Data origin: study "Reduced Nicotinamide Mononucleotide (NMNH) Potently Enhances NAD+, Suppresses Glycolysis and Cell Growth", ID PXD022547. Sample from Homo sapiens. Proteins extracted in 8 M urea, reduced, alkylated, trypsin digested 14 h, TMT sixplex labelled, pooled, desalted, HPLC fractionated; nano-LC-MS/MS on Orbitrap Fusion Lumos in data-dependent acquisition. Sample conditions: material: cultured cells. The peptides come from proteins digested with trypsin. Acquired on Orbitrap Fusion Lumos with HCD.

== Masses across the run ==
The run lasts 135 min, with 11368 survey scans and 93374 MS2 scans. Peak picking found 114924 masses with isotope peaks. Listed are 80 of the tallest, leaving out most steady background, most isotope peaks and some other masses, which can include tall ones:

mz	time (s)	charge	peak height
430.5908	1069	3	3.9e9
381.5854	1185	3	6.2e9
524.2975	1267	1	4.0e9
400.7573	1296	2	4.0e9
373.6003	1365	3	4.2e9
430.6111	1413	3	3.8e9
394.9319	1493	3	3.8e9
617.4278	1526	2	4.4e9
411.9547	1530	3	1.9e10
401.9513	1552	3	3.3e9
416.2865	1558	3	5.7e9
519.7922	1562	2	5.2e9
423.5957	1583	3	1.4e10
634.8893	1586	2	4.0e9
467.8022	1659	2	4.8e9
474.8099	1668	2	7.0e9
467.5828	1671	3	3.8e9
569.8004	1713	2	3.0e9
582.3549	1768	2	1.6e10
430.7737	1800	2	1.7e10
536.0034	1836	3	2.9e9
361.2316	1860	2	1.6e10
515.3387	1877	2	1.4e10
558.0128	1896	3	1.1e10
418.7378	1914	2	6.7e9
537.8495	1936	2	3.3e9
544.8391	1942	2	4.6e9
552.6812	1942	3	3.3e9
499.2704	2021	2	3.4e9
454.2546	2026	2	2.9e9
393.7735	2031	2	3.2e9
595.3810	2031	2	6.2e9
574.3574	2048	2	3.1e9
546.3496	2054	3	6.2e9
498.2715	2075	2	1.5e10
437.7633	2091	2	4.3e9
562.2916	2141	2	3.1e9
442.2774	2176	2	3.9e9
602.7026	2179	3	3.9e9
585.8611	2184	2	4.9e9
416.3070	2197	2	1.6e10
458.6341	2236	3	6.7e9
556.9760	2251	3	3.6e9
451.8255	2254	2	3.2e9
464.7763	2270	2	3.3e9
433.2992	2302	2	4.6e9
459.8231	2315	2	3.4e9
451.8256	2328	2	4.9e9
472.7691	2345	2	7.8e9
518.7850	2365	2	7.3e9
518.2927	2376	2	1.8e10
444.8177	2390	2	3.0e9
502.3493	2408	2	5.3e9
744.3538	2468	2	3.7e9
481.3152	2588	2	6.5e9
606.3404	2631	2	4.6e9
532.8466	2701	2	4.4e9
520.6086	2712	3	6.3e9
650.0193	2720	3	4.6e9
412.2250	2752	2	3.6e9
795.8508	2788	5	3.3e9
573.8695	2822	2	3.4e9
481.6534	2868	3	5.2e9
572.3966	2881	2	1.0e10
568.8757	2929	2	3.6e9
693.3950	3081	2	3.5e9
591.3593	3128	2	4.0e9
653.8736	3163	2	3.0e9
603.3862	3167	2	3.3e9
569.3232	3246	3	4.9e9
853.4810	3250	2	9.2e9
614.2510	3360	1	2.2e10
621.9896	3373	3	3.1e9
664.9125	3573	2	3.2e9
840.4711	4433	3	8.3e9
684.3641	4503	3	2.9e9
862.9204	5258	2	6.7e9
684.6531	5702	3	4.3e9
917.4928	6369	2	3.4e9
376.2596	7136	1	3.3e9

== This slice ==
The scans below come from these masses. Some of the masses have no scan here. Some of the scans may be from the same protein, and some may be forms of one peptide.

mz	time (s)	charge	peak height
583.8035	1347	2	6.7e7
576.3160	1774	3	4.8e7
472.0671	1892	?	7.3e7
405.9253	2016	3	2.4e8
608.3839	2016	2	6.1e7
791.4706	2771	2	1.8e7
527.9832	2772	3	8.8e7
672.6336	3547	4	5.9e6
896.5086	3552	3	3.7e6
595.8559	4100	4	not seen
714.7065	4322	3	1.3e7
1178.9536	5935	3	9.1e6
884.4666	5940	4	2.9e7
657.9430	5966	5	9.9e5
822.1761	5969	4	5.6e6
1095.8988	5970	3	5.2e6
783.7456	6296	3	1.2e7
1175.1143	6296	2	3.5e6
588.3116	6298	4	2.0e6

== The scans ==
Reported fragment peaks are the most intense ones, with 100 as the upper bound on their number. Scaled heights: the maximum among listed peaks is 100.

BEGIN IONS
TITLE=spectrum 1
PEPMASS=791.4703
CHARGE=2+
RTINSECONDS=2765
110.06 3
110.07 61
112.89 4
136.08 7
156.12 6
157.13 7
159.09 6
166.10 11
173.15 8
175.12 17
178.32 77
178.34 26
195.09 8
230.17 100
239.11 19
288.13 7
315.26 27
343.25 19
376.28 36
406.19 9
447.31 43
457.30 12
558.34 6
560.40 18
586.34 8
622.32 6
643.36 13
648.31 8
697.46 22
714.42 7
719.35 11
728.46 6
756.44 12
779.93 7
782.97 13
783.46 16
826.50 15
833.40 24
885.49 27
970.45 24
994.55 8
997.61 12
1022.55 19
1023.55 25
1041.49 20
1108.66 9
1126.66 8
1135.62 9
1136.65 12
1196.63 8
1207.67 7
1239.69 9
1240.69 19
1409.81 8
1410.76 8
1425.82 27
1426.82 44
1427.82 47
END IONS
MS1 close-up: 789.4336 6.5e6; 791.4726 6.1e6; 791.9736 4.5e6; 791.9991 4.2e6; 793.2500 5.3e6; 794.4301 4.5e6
Assigned peaks: 376.28 = y1, 447.31 = y2, 560.40 = y3, 697.46 = y4, 826.50 = y5, 1239.69 = y9, 343.25 = b1, 457.30 = b2, 586.34 = b3, 643.36 = b4, 756.44 = b5, 885.49 = b6, 1022.55 = b7, 1135.62 = b8, 315.26 = a1, 558.34 = a3, 994.55 = a7, 782.97 = precursor-NH3^2, 110.07 = immonium H, 230.17 = whole tag
Peptide candidates:
1. [+229.1629]-INEGLEHLAK[+229.1629], 99%
Protein: Gamma-soluble NSF attachment protein (NAPG, Q99747)

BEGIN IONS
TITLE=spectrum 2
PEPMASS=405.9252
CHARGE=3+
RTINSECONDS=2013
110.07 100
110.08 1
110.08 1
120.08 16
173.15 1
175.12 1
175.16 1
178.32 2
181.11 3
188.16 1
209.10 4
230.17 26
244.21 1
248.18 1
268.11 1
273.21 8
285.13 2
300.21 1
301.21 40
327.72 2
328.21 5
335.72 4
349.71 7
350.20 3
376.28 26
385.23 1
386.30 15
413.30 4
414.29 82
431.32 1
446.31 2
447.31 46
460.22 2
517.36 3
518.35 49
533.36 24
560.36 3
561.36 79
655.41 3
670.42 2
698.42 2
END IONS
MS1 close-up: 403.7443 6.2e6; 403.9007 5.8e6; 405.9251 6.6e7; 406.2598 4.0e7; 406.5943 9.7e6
Assigned peaks: 376.28 = y1, 447.31 = y2, 518.35 = y3, 655.41 = y4, 328.21 = y4^2, 301.21 = b1, 414.29 = b2, 561.36 = b3, 698.42 = b4, 349.71 = b4^2, 385.23 = b5^2, 273.21 = a1, 386.30 = a2, 533.36 = a3, 670.42 = a4, 181.11 = internal HA-CO, 209.10 = internal HA, 285.13 = internal FH, 110.07 = immonium H, 120.08 = immonium F, 230.17 = whole tag
Peptide candidates:
1. [+229.1629]-ALFHAAK[+229.1629], 99%
Protein: Gamma-soluble NSF attachment protein (NAPG, Q99747)

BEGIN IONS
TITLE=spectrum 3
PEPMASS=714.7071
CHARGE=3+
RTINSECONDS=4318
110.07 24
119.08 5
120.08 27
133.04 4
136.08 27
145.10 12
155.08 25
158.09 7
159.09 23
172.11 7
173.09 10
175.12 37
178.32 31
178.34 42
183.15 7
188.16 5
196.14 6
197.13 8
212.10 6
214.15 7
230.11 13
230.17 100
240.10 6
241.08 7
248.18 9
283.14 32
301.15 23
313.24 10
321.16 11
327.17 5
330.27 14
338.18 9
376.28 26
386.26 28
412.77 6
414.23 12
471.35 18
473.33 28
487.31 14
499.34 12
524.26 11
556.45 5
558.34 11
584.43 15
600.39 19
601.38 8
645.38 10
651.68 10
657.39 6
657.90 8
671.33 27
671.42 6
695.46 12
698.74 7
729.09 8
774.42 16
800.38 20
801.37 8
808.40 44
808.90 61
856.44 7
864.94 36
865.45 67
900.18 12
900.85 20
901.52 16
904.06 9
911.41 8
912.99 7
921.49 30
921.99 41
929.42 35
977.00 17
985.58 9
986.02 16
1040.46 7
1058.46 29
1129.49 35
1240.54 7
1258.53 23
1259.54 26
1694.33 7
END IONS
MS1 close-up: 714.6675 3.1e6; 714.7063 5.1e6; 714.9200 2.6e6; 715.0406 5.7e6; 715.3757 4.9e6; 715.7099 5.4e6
Assigned peaks: 175.12 = y1, 338.18 = y2, 524.26 = y3, 671.33 = y4, 800.38 = y5, 929.42 = y6, 1058.46 = y7, 1129.49 = y8, 1258.53 = y9, 808.40 = y10^2, 864.94 = y11^2, 921.49 = y12^2, 173.09 = b2, 301.15 = b3, 414.23 = b4, 158.09 = y1-NH3, 321.16 = y2-NH3, 911.41 = y6-H2O, 1040.46 = y7-H2O, 977.00 = y13-NH3^2, 155.08 = b2-H2O, 283.14 = b3-H2O, 145.10 = a2, 212.10 = internal TQ-H2O, 230.11 = internal TQ, 471.35 = internal LK[+229.1629], 487.31 = internal K[+229.1629]E, 558.34 = internal K[+229.1629]EA, 584.43 = internal LLK[+229.1629], 600.39 = internal LK[+229.1629]E, 120.08 = immonium F, 136.08 = immonium Y, 159.09 = immonium W, 230.17 = whole tag, 808.90 = y10^2 13C, 865.45 = y11^2 13C, 921.99 = y12^2 13C, 1259.54 = y9 13C
Peptide candidates:
1. ATQLLK[+229.1629]EAEEEFWYR, 99%
Protein: NADH dehydrogenase [ubiquinone] 1 beta subcomplex subunit 9 (NDUFB9, Q9Y6M9)

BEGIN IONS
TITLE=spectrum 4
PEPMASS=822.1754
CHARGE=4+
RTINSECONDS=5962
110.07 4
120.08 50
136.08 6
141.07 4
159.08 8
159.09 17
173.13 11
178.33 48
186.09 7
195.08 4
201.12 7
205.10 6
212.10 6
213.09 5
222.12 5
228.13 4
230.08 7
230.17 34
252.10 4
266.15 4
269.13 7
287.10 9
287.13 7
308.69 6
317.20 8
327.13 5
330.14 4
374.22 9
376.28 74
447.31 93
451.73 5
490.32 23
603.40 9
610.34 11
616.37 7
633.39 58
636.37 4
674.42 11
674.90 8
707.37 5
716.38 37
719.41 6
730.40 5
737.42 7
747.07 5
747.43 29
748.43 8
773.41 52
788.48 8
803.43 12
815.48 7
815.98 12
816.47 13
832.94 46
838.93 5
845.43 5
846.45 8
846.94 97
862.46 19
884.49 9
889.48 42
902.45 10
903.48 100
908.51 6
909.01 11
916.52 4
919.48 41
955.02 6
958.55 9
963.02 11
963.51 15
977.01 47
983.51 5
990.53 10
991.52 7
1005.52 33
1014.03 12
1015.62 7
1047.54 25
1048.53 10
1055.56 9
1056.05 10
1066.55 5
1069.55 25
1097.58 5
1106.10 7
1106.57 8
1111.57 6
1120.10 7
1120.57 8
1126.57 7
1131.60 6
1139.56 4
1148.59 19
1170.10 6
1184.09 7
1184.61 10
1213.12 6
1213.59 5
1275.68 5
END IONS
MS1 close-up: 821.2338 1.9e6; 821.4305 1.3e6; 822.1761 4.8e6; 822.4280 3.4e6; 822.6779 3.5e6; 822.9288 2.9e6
Assigned peaks: 376.28 = y1, 447.31 = y2, 633.39 = y3, 747.43 = y4, 862.46 = y5, 919.48 = y6, 990.53 = y7, 1047.54 = y8, 1148.59 = y9, 317.20 = b1, 374.22 = b2, 803.43 = b6, 916.52 = b7, 610.34 = b9^2, 716.38 = b11^2, 773.41 = b12^2, 846.94 = b13^2, 903.48 = b14^2, 977.01 = b15^2, 1005.52 = b16^2, 1069.55 = b17^2, 616.37 = y3-NH3, 308.69 = y3-NH3^2, 730.40 = y4-NH3, 845.43 = y5-NH3, 902.45 = y6-NH3, 451.73 = y6-NH3^2, 1111.57 = b18-NH3^2, 141.07 = internal TG-H2O, 159.08 = internal TG, 186.09 = internal GQ, 205.10 = internal FG, 213.09 = internal PD, 230.08 = internal DN, 269.13 = internal GQT-H2O, 287.10 = internal GN[+0.9840]N, 287.13 = internal GQT, 327.13 = internal PDN, 120.08 = immonium F, 159.09 = immonium W, 230.17 = whole tag
Peptide candidates:
1. [+229.1629]-SGPFGQLFRPDNFIFGQTGAGN[+0.9840]NWAK[+229.1629], 85%
2. [+229.1629]-SGPFGQLFRPDNFIFGQTGAGNN[+0.9840]WAK[+229.1629], 15%
Localization is not certain.
Protein: Tubulin beta-6 chain (TUBB6, Q9BUF5)

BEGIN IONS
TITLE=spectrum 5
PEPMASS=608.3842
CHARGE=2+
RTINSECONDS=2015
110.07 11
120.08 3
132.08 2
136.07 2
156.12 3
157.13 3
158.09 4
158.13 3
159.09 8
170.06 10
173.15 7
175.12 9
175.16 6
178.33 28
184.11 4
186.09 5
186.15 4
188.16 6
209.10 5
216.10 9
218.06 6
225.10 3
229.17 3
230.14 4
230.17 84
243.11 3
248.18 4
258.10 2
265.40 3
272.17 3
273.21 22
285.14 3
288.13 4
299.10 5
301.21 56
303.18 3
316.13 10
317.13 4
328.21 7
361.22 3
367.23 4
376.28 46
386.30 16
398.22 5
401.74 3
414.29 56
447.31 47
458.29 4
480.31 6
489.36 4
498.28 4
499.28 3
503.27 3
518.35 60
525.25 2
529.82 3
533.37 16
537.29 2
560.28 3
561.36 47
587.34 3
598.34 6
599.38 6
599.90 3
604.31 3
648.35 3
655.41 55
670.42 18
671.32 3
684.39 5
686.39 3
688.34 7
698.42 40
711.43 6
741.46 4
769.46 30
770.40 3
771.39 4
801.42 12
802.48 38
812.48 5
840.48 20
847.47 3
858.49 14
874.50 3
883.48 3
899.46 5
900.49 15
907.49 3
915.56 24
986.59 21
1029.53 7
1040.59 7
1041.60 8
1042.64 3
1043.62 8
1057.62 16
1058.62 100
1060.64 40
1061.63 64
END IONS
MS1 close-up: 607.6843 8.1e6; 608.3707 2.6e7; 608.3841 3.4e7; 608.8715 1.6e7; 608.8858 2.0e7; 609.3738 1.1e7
The same neutral mass as scan 2, at another charge and at about the same time. Shared peaks include that scan's b2, b3, b4, y1, y2, y3, y4 and y4^2.
Assigned peaks: 376.28 = y1, 447.31 = y2, 518.35 = y3, 655.41 = y4, 328.21 = y4^2, 802.48 = y5, 401.74 = y5^2, 915.56 = y6, 458.29 = y6^2, 301.21 = b1, 414.29 = b2, 561.36 = b3, 698.42 = b4, 769.46 = b5, 273.21 = a1, 386.30 = a2, 533.37 = a3, 670.42 = a4, 599.38 = precursor-H2O^2, 209.10 = internal HA, 285.14 = internal FH, 398.22 = internal LFH, 110.07 = immonium H, 120.08 = immonium F, 230.17 = whole tag
Peptide candidates:
1. [+229.1629]-ALFHAAK[+229.1629], 99%
Protein: Gamma-soluble NSF attachment protein (NAPG, Q99747)

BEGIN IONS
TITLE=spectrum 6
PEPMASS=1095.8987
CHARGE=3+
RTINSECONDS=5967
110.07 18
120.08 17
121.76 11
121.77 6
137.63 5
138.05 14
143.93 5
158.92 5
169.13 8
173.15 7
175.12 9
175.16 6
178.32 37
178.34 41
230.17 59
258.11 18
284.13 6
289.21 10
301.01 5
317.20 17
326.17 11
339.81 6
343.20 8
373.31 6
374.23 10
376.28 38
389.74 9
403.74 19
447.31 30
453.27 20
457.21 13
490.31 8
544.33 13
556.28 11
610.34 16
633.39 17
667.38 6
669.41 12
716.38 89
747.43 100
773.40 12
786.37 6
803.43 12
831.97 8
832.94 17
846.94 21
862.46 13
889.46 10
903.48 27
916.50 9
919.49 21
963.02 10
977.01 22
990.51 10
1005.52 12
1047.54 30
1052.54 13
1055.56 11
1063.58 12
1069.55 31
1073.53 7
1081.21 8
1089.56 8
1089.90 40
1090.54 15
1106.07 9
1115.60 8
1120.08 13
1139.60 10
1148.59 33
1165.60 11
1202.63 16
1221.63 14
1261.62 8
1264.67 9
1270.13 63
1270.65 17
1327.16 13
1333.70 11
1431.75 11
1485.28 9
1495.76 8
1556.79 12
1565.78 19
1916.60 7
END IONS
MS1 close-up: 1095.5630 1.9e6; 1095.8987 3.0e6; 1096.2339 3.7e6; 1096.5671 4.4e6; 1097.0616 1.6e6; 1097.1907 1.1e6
The same neutral mass as scan 4, at another charge and at about the same time. Recurring here: scan 4's y2, y3, y4, y5, y6, y7, y8 and y9.
Assigned peaks: 376.28 = y1, 447.31 = y2, 633.39 = y3, 747.43 = y4, 862.46 = y5, 919.49 = y6, 990.51 = y7, 1047.54 = y8, 1148.59 = y9, 317.20 = b1, 374.23 = b2, 803.43 = b6, 916.50 = b7, 1063.58 = b8, 610.34 = b9^2, 1431.75 = b11, 716.38 = b11^2, 773.40 = b12^2, 846.94 = b13^2, 903.48 = b14^2, 977.01 = b15^2, 1005.52 = b16^2, 1069.55 = b17^2, 1120.08 = b18^2, 1270.13 = b22^2, 1327.16 = b23^2, 1202.63 = b9-NH3, 1139.60 = b19-H2O^2, 1261.62 = b22-NH3^2, 289.21 = a1, 1089.90 = precursor-H2O^3, 120.08 = immonium F, 230.17 = whole tag
Peptide candidates:
1. [+229.1629]-SGPFGQLFRPDNFIFGQTGAGN[+0.9840]NWAK[+229.1629], 99%
Protein: Tubulin beta-6 chain (TUBB6, Q9BUF5)

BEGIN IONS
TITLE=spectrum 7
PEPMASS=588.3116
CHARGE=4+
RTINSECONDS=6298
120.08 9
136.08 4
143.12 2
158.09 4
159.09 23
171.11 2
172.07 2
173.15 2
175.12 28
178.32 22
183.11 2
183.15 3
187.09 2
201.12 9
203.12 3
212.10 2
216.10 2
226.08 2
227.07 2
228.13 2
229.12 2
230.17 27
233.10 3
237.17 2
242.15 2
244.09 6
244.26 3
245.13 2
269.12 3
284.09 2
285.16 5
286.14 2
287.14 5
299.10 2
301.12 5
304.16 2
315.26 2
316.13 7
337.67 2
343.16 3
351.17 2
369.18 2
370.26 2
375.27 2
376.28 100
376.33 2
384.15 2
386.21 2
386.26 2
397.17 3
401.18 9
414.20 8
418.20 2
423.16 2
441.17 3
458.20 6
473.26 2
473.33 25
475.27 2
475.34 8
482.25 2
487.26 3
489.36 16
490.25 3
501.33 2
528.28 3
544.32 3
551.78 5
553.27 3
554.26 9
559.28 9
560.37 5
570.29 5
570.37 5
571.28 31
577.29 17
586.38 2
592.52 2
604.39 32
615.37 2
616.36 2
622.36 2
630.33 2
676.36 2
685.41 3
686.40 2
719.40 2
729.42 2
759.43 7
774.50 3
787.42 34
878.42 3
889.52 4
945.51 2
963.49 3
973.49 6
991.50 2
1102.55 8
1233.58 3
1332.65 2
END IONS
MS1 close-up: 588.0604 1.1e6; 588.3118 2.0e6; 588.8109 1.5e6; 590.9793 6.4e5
Assigned peaks: 376.28 = y1, 489.36 = y2, 604.39 = y3, 774.50 = y5, 889.52 = y6, 490.25 = b2, 577.29 = b3, 787.42 = b5, 973.49 = b6, 1102.55 = b7, 1233.58 = b8, 1332.65 = b9, 586.38 = y3-H2O, 559.28 = b3-H2O, 759.43 = a5, 945.51 = a6, 143.12 = internal GI-CO, 171.11 = internal GI, 201.12 = internal ID-CO, 216.10 = internal QD-CO, 228.13 = internal VQ, 229.12 = internal ID, 244.09 = internal QD, 286.14 = internal DGI, 301.12 = internal QDG, 316.13 = internal WE, 343.16 = internal VQD, 414.20 = internal QDGI, 159.09 = immonium W, 230.17 = whole tag
Peptide candidates:
1. [+229.1629]-EMSPLWEMVQDGIDLK[+229.1629] selected as M+1, 99%
Protein: Cysteine desulfurase (NFS1, Q9Y697)

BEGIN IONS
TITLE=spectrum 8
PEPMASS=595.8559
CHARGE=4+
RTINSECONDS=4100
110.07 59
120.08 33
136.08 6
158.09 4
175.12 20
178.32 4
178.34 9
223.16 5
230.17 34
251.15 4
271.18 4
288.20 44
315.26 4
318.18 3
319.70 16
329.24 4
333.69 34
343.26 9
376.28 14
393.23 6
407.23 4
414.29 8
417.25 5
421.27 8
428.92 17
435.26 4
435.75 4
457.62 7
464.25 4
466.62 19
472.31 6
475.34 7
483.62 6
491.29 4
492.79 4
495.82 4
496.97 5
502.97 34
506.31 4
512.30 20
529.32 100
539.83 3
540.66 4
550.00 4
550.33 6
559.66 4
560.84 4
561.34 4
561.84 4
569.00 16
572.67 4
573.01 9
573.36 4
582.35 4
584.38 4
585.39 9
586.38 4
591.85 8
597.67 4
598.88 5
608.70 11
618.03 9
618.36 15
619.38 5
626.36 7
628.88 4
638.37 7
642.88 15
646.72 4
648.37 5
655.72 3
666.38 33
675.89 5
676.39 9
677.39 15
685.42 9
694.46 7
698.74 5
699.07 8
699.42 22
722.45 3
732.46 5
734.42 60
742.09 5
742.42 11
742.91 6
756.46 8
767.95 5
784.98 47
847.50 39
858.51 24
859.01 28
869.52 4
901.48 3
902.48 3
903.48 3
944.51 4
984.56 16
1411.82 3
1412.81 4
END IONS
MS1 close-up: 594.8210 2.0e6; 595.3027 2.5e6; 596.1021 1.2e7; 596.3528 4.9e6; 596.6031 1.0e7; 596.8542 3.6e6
Assigned peaks: 175.12 = y1, 288.20 = y2, 343.26 = b1, 414.29 = b2, 529.32 = b3, 666.38 = b4, 333.69 = b4^2, 407.23 = b5^2, 464.25 = b7^2, 642.88 = b8^2, 428.92 = b8^3, 699.42 = b9^2, 466.62 = b9^3, 767.95 = b10^2, 512.30 = b10^3, 550.00 = b11^3, 569.00 = b12^3, 618.03 = b13^3, 655.72 = b14^3, 158.09 = y1-NH3, 271.18 = y2-NH3, 648.37 = b4-H2O, 315.26 = a1, 223.16 = internal LH-CO, 251.15 = internal LH, 318.18 = internal LGF, 472.31 = internal GGK[+229.1629], 585.39 = internal GGK[+229.1629]L, 619.38 = internal FGGK[+229.1629], 110.07 = immonium H, 120.08 = immonium F, 230.17 = whole tag, 550.33 = b11^3 13C, 618.36 = b13^3 13C
Peptide candidates:
1. [+229.1629]-LADHFGGK[+229.1629]LHLGFIQIR, 99%
Protein: Putative RNA-binding protein Luc7-like 1 (LUC7L, Q9NQ29)

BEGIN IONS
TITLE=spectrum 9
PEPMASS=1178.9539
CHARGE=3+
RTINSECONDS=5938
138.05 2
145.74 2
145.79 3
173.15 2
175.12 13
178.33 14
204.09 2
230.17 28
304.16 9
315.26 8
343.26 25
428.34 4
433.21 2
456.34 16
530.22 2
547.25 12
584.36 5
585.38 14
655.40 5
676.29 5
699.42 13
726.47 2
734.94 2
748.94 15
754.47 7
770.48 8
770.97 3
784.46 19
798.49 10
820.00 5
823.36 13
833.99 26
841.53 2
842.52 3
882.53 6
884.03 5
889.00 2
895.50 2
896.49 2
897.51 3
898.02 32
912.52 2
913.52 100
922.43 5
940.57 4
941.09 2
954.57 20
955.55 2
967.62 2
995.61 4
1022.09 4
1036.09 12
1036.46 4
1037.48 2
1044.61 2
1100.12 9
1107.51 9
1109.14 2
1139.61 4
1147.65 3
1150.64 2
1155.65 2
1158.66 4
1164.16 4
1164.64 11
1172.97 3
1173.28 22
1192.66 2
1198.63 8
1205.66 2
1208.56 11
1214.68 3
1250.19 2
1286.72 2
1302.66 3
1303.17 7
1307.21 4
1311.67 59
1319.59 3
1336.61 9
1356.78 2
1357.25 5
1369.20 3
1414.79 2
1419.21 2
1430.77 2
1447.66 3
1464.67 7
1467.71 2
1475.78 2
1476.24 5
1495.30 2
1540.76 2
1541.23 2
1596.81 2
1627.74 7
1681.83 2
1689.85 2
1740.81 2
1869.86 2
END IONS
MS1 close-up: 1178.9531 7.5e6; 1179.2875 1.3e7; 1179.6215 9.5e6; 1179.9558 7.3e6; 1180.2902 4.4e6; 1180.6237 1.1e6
Assigned peaks: 175.12 = y1, 304.16 = y2, 433.21 = y3, 547.25 = y4, 676.29 = y5, 823.36 = y6, 922.43 = y7, 1036.46 = y8, 1107.51 = y9, 1208.56 = y10, 1336.61 = y11, 1464.67 = y12, 1627.74 = y13, 1740.81 = y14, 1198.63 = y18^2, 1311.67 = y20^2, 1369.20 = y21^2, 1596.81 = y25^2, 343.26 = b1, 456.34 = b2, 585.38 = b3, 699.42 = b4, 798.49 = b5, 913.52 = b6, 1139.61 = b8, 748.94 = b9^2, 784.46 = b10^2, 833.99 = b11^2, 898.02 = b12^2, 954.57 = b13^2, 1036.09 = b14^2, 1100.12 = b15^2, 1164.16 = b16^2, 1214.68 = b17^2, 1250.19 = b18^2, 1307.21 = b19^2, 530.22 = y4-NH3, 1319.59 = y11-NH3, 1447.66 = y12-NH3, 1302.66 = y20-H2O^2, 1303.17 = y20-NH3^2, 895.50 = b6-H2O, 896.49 = b6-NH3, 1155.65 = b16-NH3^2, 315.26 = a1, 428.34 = a2, 1173.28 = precursor-NH3^3, 584.36 = internal PEK[+229.1629], 655.40 = internal PEK[+229.1629]A, 754.47 = internal PEK[+229.1629]AV, 882.53 = internal PEK[+229.1629]AVQ, 230.17 = whole tag
Peptide candidates:
1. [+229.1629]-LIENVDPEK[+229.1629]AVQLYQQTANVFENEER, 99%
Protein: Gamma-soluble NSF attachment protein (NAPG, Q99747)

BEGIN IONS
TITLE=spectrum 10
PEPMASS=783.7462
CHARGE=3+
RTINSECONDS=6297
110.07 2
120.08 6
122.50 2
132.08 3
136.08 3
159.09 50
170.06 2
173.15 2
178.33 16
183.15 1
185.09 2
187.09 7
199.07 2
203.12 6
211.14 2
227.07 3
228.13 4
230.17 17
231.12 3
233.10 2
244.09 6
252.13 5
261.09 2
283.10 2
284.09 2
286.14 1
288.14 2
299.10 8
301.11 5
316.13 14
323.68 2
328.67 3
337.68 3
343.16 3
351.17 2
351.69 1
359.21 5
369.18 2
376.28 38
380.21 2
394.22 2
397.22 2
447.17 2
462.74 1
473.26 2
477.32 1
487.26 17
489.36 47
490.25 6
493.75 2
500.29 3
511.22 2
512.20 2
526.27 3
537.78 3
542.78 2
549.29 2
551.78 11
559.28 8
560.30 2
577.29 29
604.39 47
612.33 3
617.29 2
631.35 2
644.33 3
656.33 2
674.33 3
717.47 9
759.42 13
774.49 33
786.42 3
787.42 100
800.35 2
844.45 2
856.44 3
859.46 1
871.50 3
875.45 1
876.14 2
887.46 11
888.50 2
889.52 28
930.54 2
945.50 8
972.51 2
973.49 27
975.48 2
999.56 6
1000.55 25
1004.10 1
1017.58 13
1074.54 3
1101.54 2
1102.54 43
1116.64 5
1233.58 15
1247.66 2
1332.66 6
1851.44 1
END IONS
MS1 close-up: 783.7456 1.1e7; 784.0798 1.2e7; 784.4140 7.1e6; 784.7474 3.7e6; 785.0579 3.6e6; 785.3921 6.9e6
Assigned peaks: 376.28 = y1, 489.36 = y2, 604.39 = y3, 717.47 = y4, 774.49 = y5, 889.52 = y6, 1017.58 = y7, 1116.64 = y8, 359.21 = b1, 490.25 = b2, 577.29 = b3, 674.33 = b4, 787.42 = b5, 973.49 = b6, 1102.54 = b7, 1233.58 = b8, 1332.66 = b9, 871.50 = y6-H2O, 999.56 = y7-H2O, 1000.55 = y7-NH3, 500.29 = y7-H2O^2, 559.28 = b3-H2O, 656.33 = b4-H2O, 549.29 = a3, 759.42 = a5, 945.50 = a6, 183.15 = internal PL-CO, 185.09 = internal SP, 203.12 = internal MV-CO, 211.14 = internal PL, 228.13 = internal VQ, 231.12 = internal MV, 233.10 = internal EM-CO, 244.09 = internal QD, 261.09 = internal EM, 286.14 = internal DGI, 288.14 = internal WE-CO, 301.11 = internal QDG, 316.13 = internal WE, 343.16 = internal VQD, 397.22 = internal PLW, 447.17 = internal WEM, 526.27 = internal PLWE, 159.09 = immonium W, 230.17 = whole tag
Peptide candidates:
1. [+229.1629]-EMSPLWEMVQDGIDLK[+229.1629], 99%
Protein: Cysteine desulfurase (NFS1, Q9Y697)

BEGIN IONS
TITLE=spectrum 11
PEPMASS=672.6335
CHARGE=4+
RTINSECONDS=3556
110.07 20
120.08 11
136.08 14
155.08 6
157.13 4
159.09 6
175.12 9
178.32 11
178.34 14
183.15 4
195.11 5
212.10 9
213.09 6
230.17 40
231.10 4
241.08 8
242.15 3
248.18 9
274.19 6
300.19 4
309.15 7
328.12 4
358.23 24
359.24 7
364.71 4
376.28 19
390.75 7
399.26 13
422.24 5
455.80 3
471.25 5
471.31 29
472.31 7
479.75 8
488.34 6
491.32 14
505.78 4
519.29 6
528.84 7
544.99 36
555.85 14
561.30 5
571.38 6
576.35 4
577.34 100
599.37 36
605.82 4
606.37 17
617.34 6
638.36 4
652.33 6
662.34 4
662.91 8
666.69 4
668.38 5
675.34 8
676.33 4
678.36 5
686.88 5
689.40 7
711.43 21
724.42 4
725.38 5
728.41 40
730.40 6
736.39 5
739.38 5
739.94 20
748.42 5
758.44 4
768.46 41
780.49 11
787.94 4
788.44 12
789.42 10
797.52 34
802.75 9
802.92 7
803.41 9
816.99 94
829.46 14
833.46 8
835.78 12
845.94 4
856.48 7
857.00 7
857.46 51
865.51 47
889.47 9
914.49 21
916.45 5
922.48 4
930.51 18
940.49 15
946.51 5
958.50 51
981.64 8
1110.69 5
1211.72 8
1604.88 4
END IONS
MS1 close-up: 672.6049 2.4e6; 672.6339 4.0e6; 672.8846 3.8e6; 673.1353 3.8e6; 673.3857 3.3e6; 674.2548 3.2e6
Assigned peaks: 376.28 = y1, 797.52 = y5, 399.26 = y5^2, 455.80 = y6^2, 981.64 = y7, 491.32 = y7^2, 1110.69 = y8, 555.85 = y8^2, 1211.72 = y9, 606.37 = y9^2, 662.91 = y10^2, 711.43 = y11^2, 739.94 = y12^2, 768.46 = y13^2, 816.99 = y14^2, 544.99 = y14^3, 865.51 = y15^2, 577.34 = y15^3, 358.23 = b1, 471.31 = b2, 599.37 = b3, 728.41 = b4, 857.46 = b5, 958.50 = b6, 780.49 = y5-NH3, 390.75 = y5-NH3^2, 857.00 = y15-NH3^2, 940.49 = b6-H2O, 571.38 = a3, 829.46 = a5, 930.51 = a6, 668.38 = precursor-NH3^4, 155.08 = internal PG, 195.11 = internal PP, 212.10 = internal PGG, 213.09 = internal ET-H2O, 231.10 = internal ET, 242.15 = internal LQ, 309.15 = internal PPGG, 422.24 = internal PGGPL, 519.29 = internal PPGGPL, 230.17 = whole tag
Peptide candidates:
1. [+229.1629]-QLQEETPPGGPLTEALPPARK[+229.1629], 99%
Protein: NADH dehydrogenase [ubiquinone] 1 beta subcomplex subunit 9 (NDUFB9, Q9Y6M9)

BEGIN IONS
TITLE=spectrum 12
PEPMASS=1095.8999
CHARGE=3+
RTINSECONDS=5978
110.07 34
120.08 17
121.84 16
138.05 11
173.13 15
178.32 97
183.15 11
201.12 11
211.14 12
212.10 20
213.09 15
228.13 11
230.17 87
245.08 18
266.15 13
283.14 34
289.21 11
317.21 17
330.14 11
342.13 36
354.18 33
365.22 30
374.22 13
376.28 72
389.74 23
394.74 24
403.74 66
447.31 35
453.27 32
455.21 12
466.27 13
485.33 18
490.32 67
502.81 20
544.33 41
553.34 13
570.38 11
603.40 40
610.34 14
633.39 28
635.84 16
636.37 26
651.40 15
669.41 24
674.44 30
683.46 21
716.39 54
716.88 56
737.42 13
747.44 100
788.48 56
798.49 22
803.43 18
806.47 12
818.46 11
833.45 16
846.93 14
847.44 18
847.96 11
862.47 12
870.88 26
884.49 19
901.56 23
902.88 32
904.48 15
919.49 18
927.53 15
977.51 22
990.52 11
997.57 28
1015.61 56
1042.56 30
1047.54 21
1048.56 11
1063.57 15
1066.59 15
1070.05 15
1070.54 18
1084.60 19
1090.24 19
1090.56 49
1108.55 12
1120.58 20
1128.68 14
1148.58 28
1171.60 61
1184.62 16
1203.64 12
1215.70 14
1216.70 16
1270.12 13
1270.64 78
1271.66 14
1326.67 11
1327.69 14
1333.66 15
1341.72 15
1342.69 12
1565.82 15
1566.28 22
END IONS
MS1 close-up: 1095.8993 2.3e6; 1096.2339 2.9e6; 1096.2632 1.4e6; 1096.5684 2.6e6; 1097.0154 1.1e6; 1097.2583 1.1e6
The same precursor as scan 6 and at about the same time. Shared peaks include that scan's y2, y3, y4, y5, y6, y7, y8 and y9.
Assigned peaks: 376.28 = y1, 447.31 = y2, 633.39 = y3, 747.44 = y4, 862.47 = y5, 919.49 = y6, 990.52 = y7, 1047.54 = y8, 1148.58 = y9, 1333.66 = y11, 317.21 = b1, 374.22 = b2, 803.43 = b6, 1063.57 = b8, 610.34 = b9^2, 716.39 = b11^2, 846.93 = b13^2, 1270.12 = b22^2, 453.27 = b3-H2O, 1203.64 = b21-H2O^2, 289.21 = a1, 1090.24 = precursor-NH3^3, 120.08 = immonium F, 230.17 = whole tag, 716.88 = b11^2 13C, 847.44 = b13^2 13C, 1090.56 = precursor-NH3^3 13C
Peptide candidates:
1. [+229.1629]-SGPFGQLFRPDNFIFGQTGAGN[+0.9840]NWAK[+229.1629], 99%
Protein: Tubulin beta-6 chain (TUBB6, Q9BUF5)

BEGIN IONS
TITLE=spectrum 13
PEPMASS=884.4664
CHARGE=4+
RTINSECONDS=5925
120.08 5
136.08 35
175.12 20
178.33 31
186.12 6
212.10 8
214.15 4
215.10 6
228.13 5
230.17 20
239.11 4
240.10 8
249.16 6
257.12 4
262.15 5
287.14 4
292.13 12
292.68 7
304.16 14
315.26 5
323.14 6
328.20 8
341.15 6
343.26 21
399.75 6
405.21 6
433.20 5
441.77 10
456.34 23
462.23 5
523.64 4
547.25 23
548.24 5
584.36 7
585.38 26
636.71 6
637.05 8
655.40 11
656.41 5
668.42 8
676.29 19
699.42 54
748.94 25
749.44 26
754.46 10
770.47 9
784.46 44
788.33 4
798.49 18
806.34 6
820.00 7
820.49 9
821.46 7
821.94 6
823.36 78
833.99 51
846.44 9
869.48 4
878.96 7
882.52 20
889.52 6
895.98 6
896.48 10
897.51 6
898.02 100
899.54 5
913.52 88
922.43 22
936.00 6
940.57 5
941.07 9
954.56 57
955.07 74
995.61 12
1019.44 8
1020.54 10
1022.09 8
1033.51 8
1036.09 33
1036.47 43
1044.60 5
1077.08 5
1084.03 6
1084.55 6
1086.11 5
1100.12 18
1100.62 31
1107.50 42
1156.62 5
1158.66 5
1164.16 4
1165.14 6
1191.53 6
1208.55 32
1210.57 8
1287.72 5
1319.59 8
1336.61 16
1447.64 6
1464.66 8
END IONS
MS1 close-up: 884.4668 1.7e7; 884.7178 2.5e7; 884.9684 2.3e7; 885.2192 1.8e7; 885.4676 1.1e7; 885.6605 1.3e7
Same neutral mass as scan 9, at another charge and at about the same time. The peaks in common include that scan's y5, y6, y7, y8, y9, y10, y11 and y12.
Assigned peaks: 175.12 = y1, 304.16 = y2, 433.20 = y3, 547.25 = y4, 676.29 = y5, 823.36 = y6, 922.43 = y7, 1036.47 = y8, 1107.50 = y9, 1208.55 = y10, 1336.61 = y11, 1464.66 = y12, 343.26 = b1, 456.34 = b2, 585.38 = b3, 699.42 = b4, 798.49 = b5, 913.52 = b6, 748.94 = b9^2, 784.46 = b10^2, 833.99 = b11^2, 898.02 = b12^2, 954.56 = b13^2, 1036.09 = b14^2, 1100.12 = b15^2, 1164.16 = b16^2, 287.14 = y2-NH3, 806.34 = y6-NH3, 1019.44 = y8-NH3, 1191.53 = y10-NH3, 1319.59 = y11-NH3, 1447.64 = y12-NH3, 896.48 = b6-NH3, 315.26 = a1, 215.10 = internal VD, 228.13 = internal VQ, 257.12 = internal QQ, 292.13 = internal YQ, 405.21 = internal QLY, 584.36 = internal PEK[+229.1629], 655.40 = internal PEK[+229.1629]A, 754.46 = internal PEK[+229.1629]AV, 882.52 = internal PEK[+229.1629]AVQ, 120.08 = immonium F, 136.08 = immonium Y, 230.17 = whole tag, 749.44 = b9^2 13C, 955.07 = b13^2 13C, 1100.62 = b15^2 13C
Peptide candidates:
1. [+229.1629]-LIENVDPEK[+229.1629]AVQLYQQTANVFENEER, 99%
Protein: Gamma-soluble NSF attachment protein (NAPG, Q99747)

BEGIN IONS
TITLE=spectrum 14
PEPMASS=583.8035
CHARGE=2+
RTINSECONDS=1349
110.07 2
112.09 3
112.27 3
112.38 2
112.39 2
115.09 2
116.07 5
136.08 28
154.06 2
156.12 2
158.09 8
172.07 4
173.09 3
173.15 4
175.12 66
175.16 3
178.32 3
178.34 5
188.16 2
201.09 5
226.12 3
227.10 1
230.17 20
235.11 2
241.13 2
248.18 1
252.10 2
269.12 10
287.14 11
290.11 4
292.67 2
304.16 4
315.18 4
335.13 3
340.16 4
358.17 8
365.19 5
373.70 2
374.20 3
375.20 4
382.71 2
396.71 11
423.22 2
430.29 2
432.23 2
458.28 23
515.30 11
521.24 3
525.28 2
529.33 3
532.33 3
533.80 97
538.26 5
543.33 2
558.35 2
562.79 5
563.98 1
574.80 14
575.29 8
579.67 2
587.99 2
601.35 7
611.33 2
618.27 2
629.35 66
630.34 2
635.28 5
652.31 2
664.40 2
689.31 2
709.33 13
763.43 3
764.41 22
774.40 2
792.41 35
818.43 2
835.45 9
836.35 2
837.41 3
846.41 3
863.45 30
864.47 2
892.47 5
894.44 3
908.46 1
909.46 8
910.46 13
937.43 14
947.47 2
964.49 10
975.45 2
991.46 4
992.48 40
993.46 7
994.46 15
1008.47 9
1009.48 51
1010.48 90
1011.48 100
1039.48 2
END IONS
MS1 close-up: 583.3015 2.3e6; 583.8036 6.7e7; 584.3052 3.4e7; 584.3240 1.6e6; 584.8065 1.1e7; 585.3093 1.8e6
Assigned peaks: no ion series assigned
Peptide candidates: unidentified

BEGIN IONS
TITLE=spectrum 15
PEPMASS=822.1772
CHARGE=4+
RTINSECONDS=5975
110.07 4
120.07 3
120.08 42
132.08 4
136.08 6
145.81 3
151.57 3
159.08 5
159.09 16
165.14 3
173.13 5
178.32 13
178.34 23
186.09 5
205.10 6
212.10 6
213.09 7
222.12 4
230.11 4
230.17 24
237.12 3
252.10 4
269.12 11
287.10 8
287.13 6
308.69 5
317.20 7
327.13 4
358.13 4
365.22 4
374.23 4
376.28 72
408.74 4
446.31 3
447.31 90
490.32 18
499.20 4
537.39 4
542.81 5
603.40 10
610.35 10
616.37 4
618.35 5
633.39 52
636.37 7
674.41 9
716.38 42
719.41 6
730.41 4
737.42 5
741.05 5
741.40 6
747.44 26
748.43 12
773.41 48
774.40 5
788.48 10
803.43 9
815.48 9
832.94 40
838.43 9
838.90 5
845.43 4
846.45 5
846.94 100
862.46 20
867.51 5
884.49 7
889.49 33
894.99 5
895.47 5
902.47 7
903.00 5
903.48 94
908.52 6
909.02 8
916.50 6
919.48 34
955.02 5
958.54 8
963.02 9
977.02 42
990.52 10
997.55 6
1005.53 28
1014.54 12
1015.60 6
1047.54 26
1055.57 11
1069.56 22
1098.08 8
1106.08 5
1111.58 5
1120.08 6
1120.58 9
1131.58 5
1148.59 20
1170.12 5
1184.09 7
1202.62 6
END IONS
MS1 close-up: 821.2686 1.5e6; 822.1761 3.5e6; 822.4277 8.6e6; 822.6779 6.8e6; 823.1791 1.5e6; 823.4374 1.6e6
The same neutral mass as scan 12, in a different charge state and at about the same time. Shared peaks include that scan's y2, y3, y4, y5, y6, y7, y8 and y9.
Assigned peaks: 376.28 = y1, 447.31 = y2, 633.39 = y3, 747.44 = y4, 862.46 = y5, 919.48 = y6, 990.52 = y7, 1047.54 = y8, 1148.59 = y9, 317.20 = b1, 374.23 = b2, 618.35 = b4, 803.43 = b6, 916.50 = b7, 610.35 = b9^2, 716.38 = b11^2, 773.41 = b12^2, 846.94 = b13^2, 903.48 = b14^2, 977.02 = b15^2, 1005.53 = b16^2, 1069.56 = b17^2, 1120.08 = b18^2, 616.37 = y3-NH3, 308.69 = y3-NH3^2, 730.41 = y4-NH3, 845.43 = y5-NH3, 838.43 = b13-NH3^2, 159.08 = internal TG, 186.09 = internal GQ, 205.10 = internal FG, 212.10 = internal QT-H2O, 213.09 = internal PD, 230.11 = internal QT, 287.10 = internal GN[+0.9840]N, 327.13 = internal PDN, 358.13 = internal AGN[+0.9840]N, 120.08 = immonium F, 159.09 = immonium W, 230.17 = whole tag, 1120.58 = b18^2 13C
Peptide candidates:
1. [+229.1629]-SGPFGQLFRPDNFIFGQTGAGN[+0.9840]NWAK[+229.1629], 80%
2. [+229.1629]-SGPFGQLFRPDNFIFGQTGAGNN[+0.9840]WAK[+229.1629], 20%
Localization is not certain.
Protein: Tubulin beta-6 chain (TUBB6, Q9BUF5)

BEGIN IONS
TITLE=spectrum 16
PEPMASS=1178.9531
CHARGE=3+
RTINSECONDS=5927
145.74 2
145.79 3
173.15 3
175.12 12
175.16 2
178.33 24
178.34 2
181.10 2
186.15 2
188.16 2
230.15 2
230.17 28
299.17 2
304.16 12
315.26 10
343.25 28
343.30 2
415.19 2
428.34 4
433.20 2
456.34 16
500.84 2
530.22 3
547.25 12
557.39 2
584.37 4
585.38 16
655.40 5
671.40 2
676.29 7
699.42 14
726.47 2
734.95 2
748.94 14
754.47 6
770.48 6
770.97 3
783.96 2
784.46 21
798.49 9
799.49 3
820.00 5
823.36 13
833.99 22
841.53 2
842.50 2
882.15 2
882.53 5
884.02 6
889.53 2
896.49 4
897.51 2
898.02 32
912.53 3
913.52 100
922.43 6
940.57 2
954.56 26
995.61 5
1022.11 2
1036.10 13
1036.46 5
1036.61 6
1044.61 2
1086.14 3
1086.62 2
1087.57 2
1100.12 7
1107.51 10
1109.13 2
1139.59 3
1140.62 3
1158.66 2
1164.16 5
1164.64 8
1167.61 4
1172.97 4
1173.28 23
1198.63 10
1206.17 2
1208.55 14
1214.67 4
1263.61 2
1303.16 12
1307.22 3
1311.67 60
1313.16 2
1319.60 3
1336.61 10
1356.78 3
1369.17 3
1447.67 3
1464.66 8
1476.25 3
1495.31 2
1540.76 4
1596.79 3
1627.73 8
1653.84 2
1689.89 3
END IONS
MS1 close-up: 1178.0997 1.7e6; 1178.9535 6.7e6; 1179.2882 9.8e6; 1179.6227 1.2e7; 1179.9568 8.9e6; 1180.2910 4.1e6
The same neutral mass as scan 13, in a different charge state and at about the same time. The peaks in common include that scan's y4, y5, y6, y7, y9, y10, y11 and y12.
Assigned peaks: 175.12 = y1, 304.16 = y2, 433.20 = y3, 547.25 = y4, 676.29 = y5, 823.36 = y6, 922.43 = y7, 1107.51 = y9, 1208.55 = y10, 1336.61 = y11, 1464.66 = y12, 1627.73 = y13, 1198.63 = y18^2, 1311.67 = y20^2, 343.25 = b1, 456.34 = b2, 585.38 = b3, 699.42 = b4, 798.49 = b5, 913.52 = b6, 748.94 = b9^2, 784.46 = b10^2, 833.99 = b11^2, 898.02 = b12^2, 954.56 = b13^2, 1036.10 = b14^2, 1100.12 = b15^2, 1164.16 = b16^2, 1214.67 = b17^2, 1307.22 = b19^2, 415.19 = y3-H2O, 530.22 = y4-NH3, 1319.60 = y11-NH3, 1303.16 = y20-NH3^2, 896.49 = b6-NH3, 1206.17 = b17-NH3^2, 315.26 = a1, 428.34 = a2, 557.39 = a3, 1173.28 = precursor-NH3^3, 299.17 = internal AVQ, 655.40 = internal PEK[+229.1629]A, 754.47 = internal PEK[+229.1629]AV, 882.53 = internal PEK[+229.1629]AVQ, 230.17 = whole tag
Peptide candidates:
1. [+229.1629]-LIENVDPEK[+229.1629]AVQLYQQTANVFENEER, 99%
Protein: Gamma-soluble NSF attachment protein (NAPG, Q99747)

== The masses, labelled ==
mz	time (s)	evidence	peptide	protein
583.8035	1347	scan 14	no label	-
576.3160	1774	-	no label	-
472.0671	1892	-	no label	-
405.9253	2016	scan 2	[+229.1629]-ALFHAAK[+229.1629]	NAPG
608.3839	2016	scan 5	[+229.1629]-ALFHAAK[+229.1629]	NAPG
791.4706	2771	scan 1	[+229.1629]-INEGLEHLAK[+229.1629]	NAPG
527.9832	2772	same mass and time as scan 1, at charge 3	[+229.1629]-INEGLEHLAK[+229.1629]	NAPG
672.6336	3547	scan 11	[+229.1629]-QLQEETPPGGPLTEALPPARK[+229.1629]	NDUFB9
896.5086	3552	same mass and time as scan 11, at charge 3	[+229.1629]-QLQEETPPGGPLTEALPPARK[+229.1629]	NDUFB9
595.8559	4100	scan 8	[+229.1629]-LADHFGGK[+229.1629]LHLGFIQIR	LUC7L
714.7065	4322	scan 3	ATQLLK[+229.1629]EAEEEFWYR	NDUFB9
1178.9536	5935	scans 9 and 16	[+229.1629]-LIENVDPEK[+229.1629]AVQLYQQTANVFENEER	NAPG
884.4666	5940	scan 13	[+229.1629]-LIENVDPEK[+229.1629]AVQLYQQTANVFENEER	NAPG
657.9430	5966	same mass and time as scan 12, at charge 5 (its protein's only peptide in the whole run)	[+229.1629]-SGPFGQLFRPDNFIFGQTGAGN[+0.9840]NWAK[+229.1629]	TUBB6 (rests on one peptide)
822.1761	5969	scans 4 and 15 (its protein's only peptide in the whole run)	[+229.1629]-SGPFGQLFRPDNFIFGQTGAGN[+0.9840]NWAK[+229.1629] (site uncertain)	TUBB6 (rests on one peptide)
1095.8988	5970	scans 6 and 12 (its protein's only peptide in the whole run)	[+229.1629]-SGPFGQLFRPDNFIFGQTGAGN[+0.9840]NWAK[+229.1629]	TUBB6 (rests on one peptide)
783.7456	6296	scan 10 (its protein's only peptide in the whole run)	[+229.1629]-EMSPLWEMVQDGIDLK[+229.1629]	NFS1 (rests on one peptide)
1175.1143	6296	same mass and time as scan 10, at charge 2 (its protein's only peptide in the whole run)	[+229.1629]-EMSPLWEMVQDGIDLK[+229.1629]	NFS1 (rests on one peptide)
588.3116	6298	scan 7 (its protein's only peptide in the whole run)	[+229.1629]-EMSPLWEMVQDGIDLK[+229.1629] selected as M+1	NFS1 (rests on one peptide)

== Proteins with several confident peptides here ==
- Scans 1, 2, 5, 9, 13 and 16: 3 peptides of Gamma-soluble NSF attachment protein (NAPG, Q99747). These scans cover residues 6-15, 70-76 and 124-149 of its 312 residues.
- Scans 3 and 11: 2 peptides of NADH dehydrogenase [ubiquinone] 1 beta subcomplex subunit 9 (NDUFB9, Q9Y6M9). These scans cover residues 60-74 and 139-159 of its 179 residues.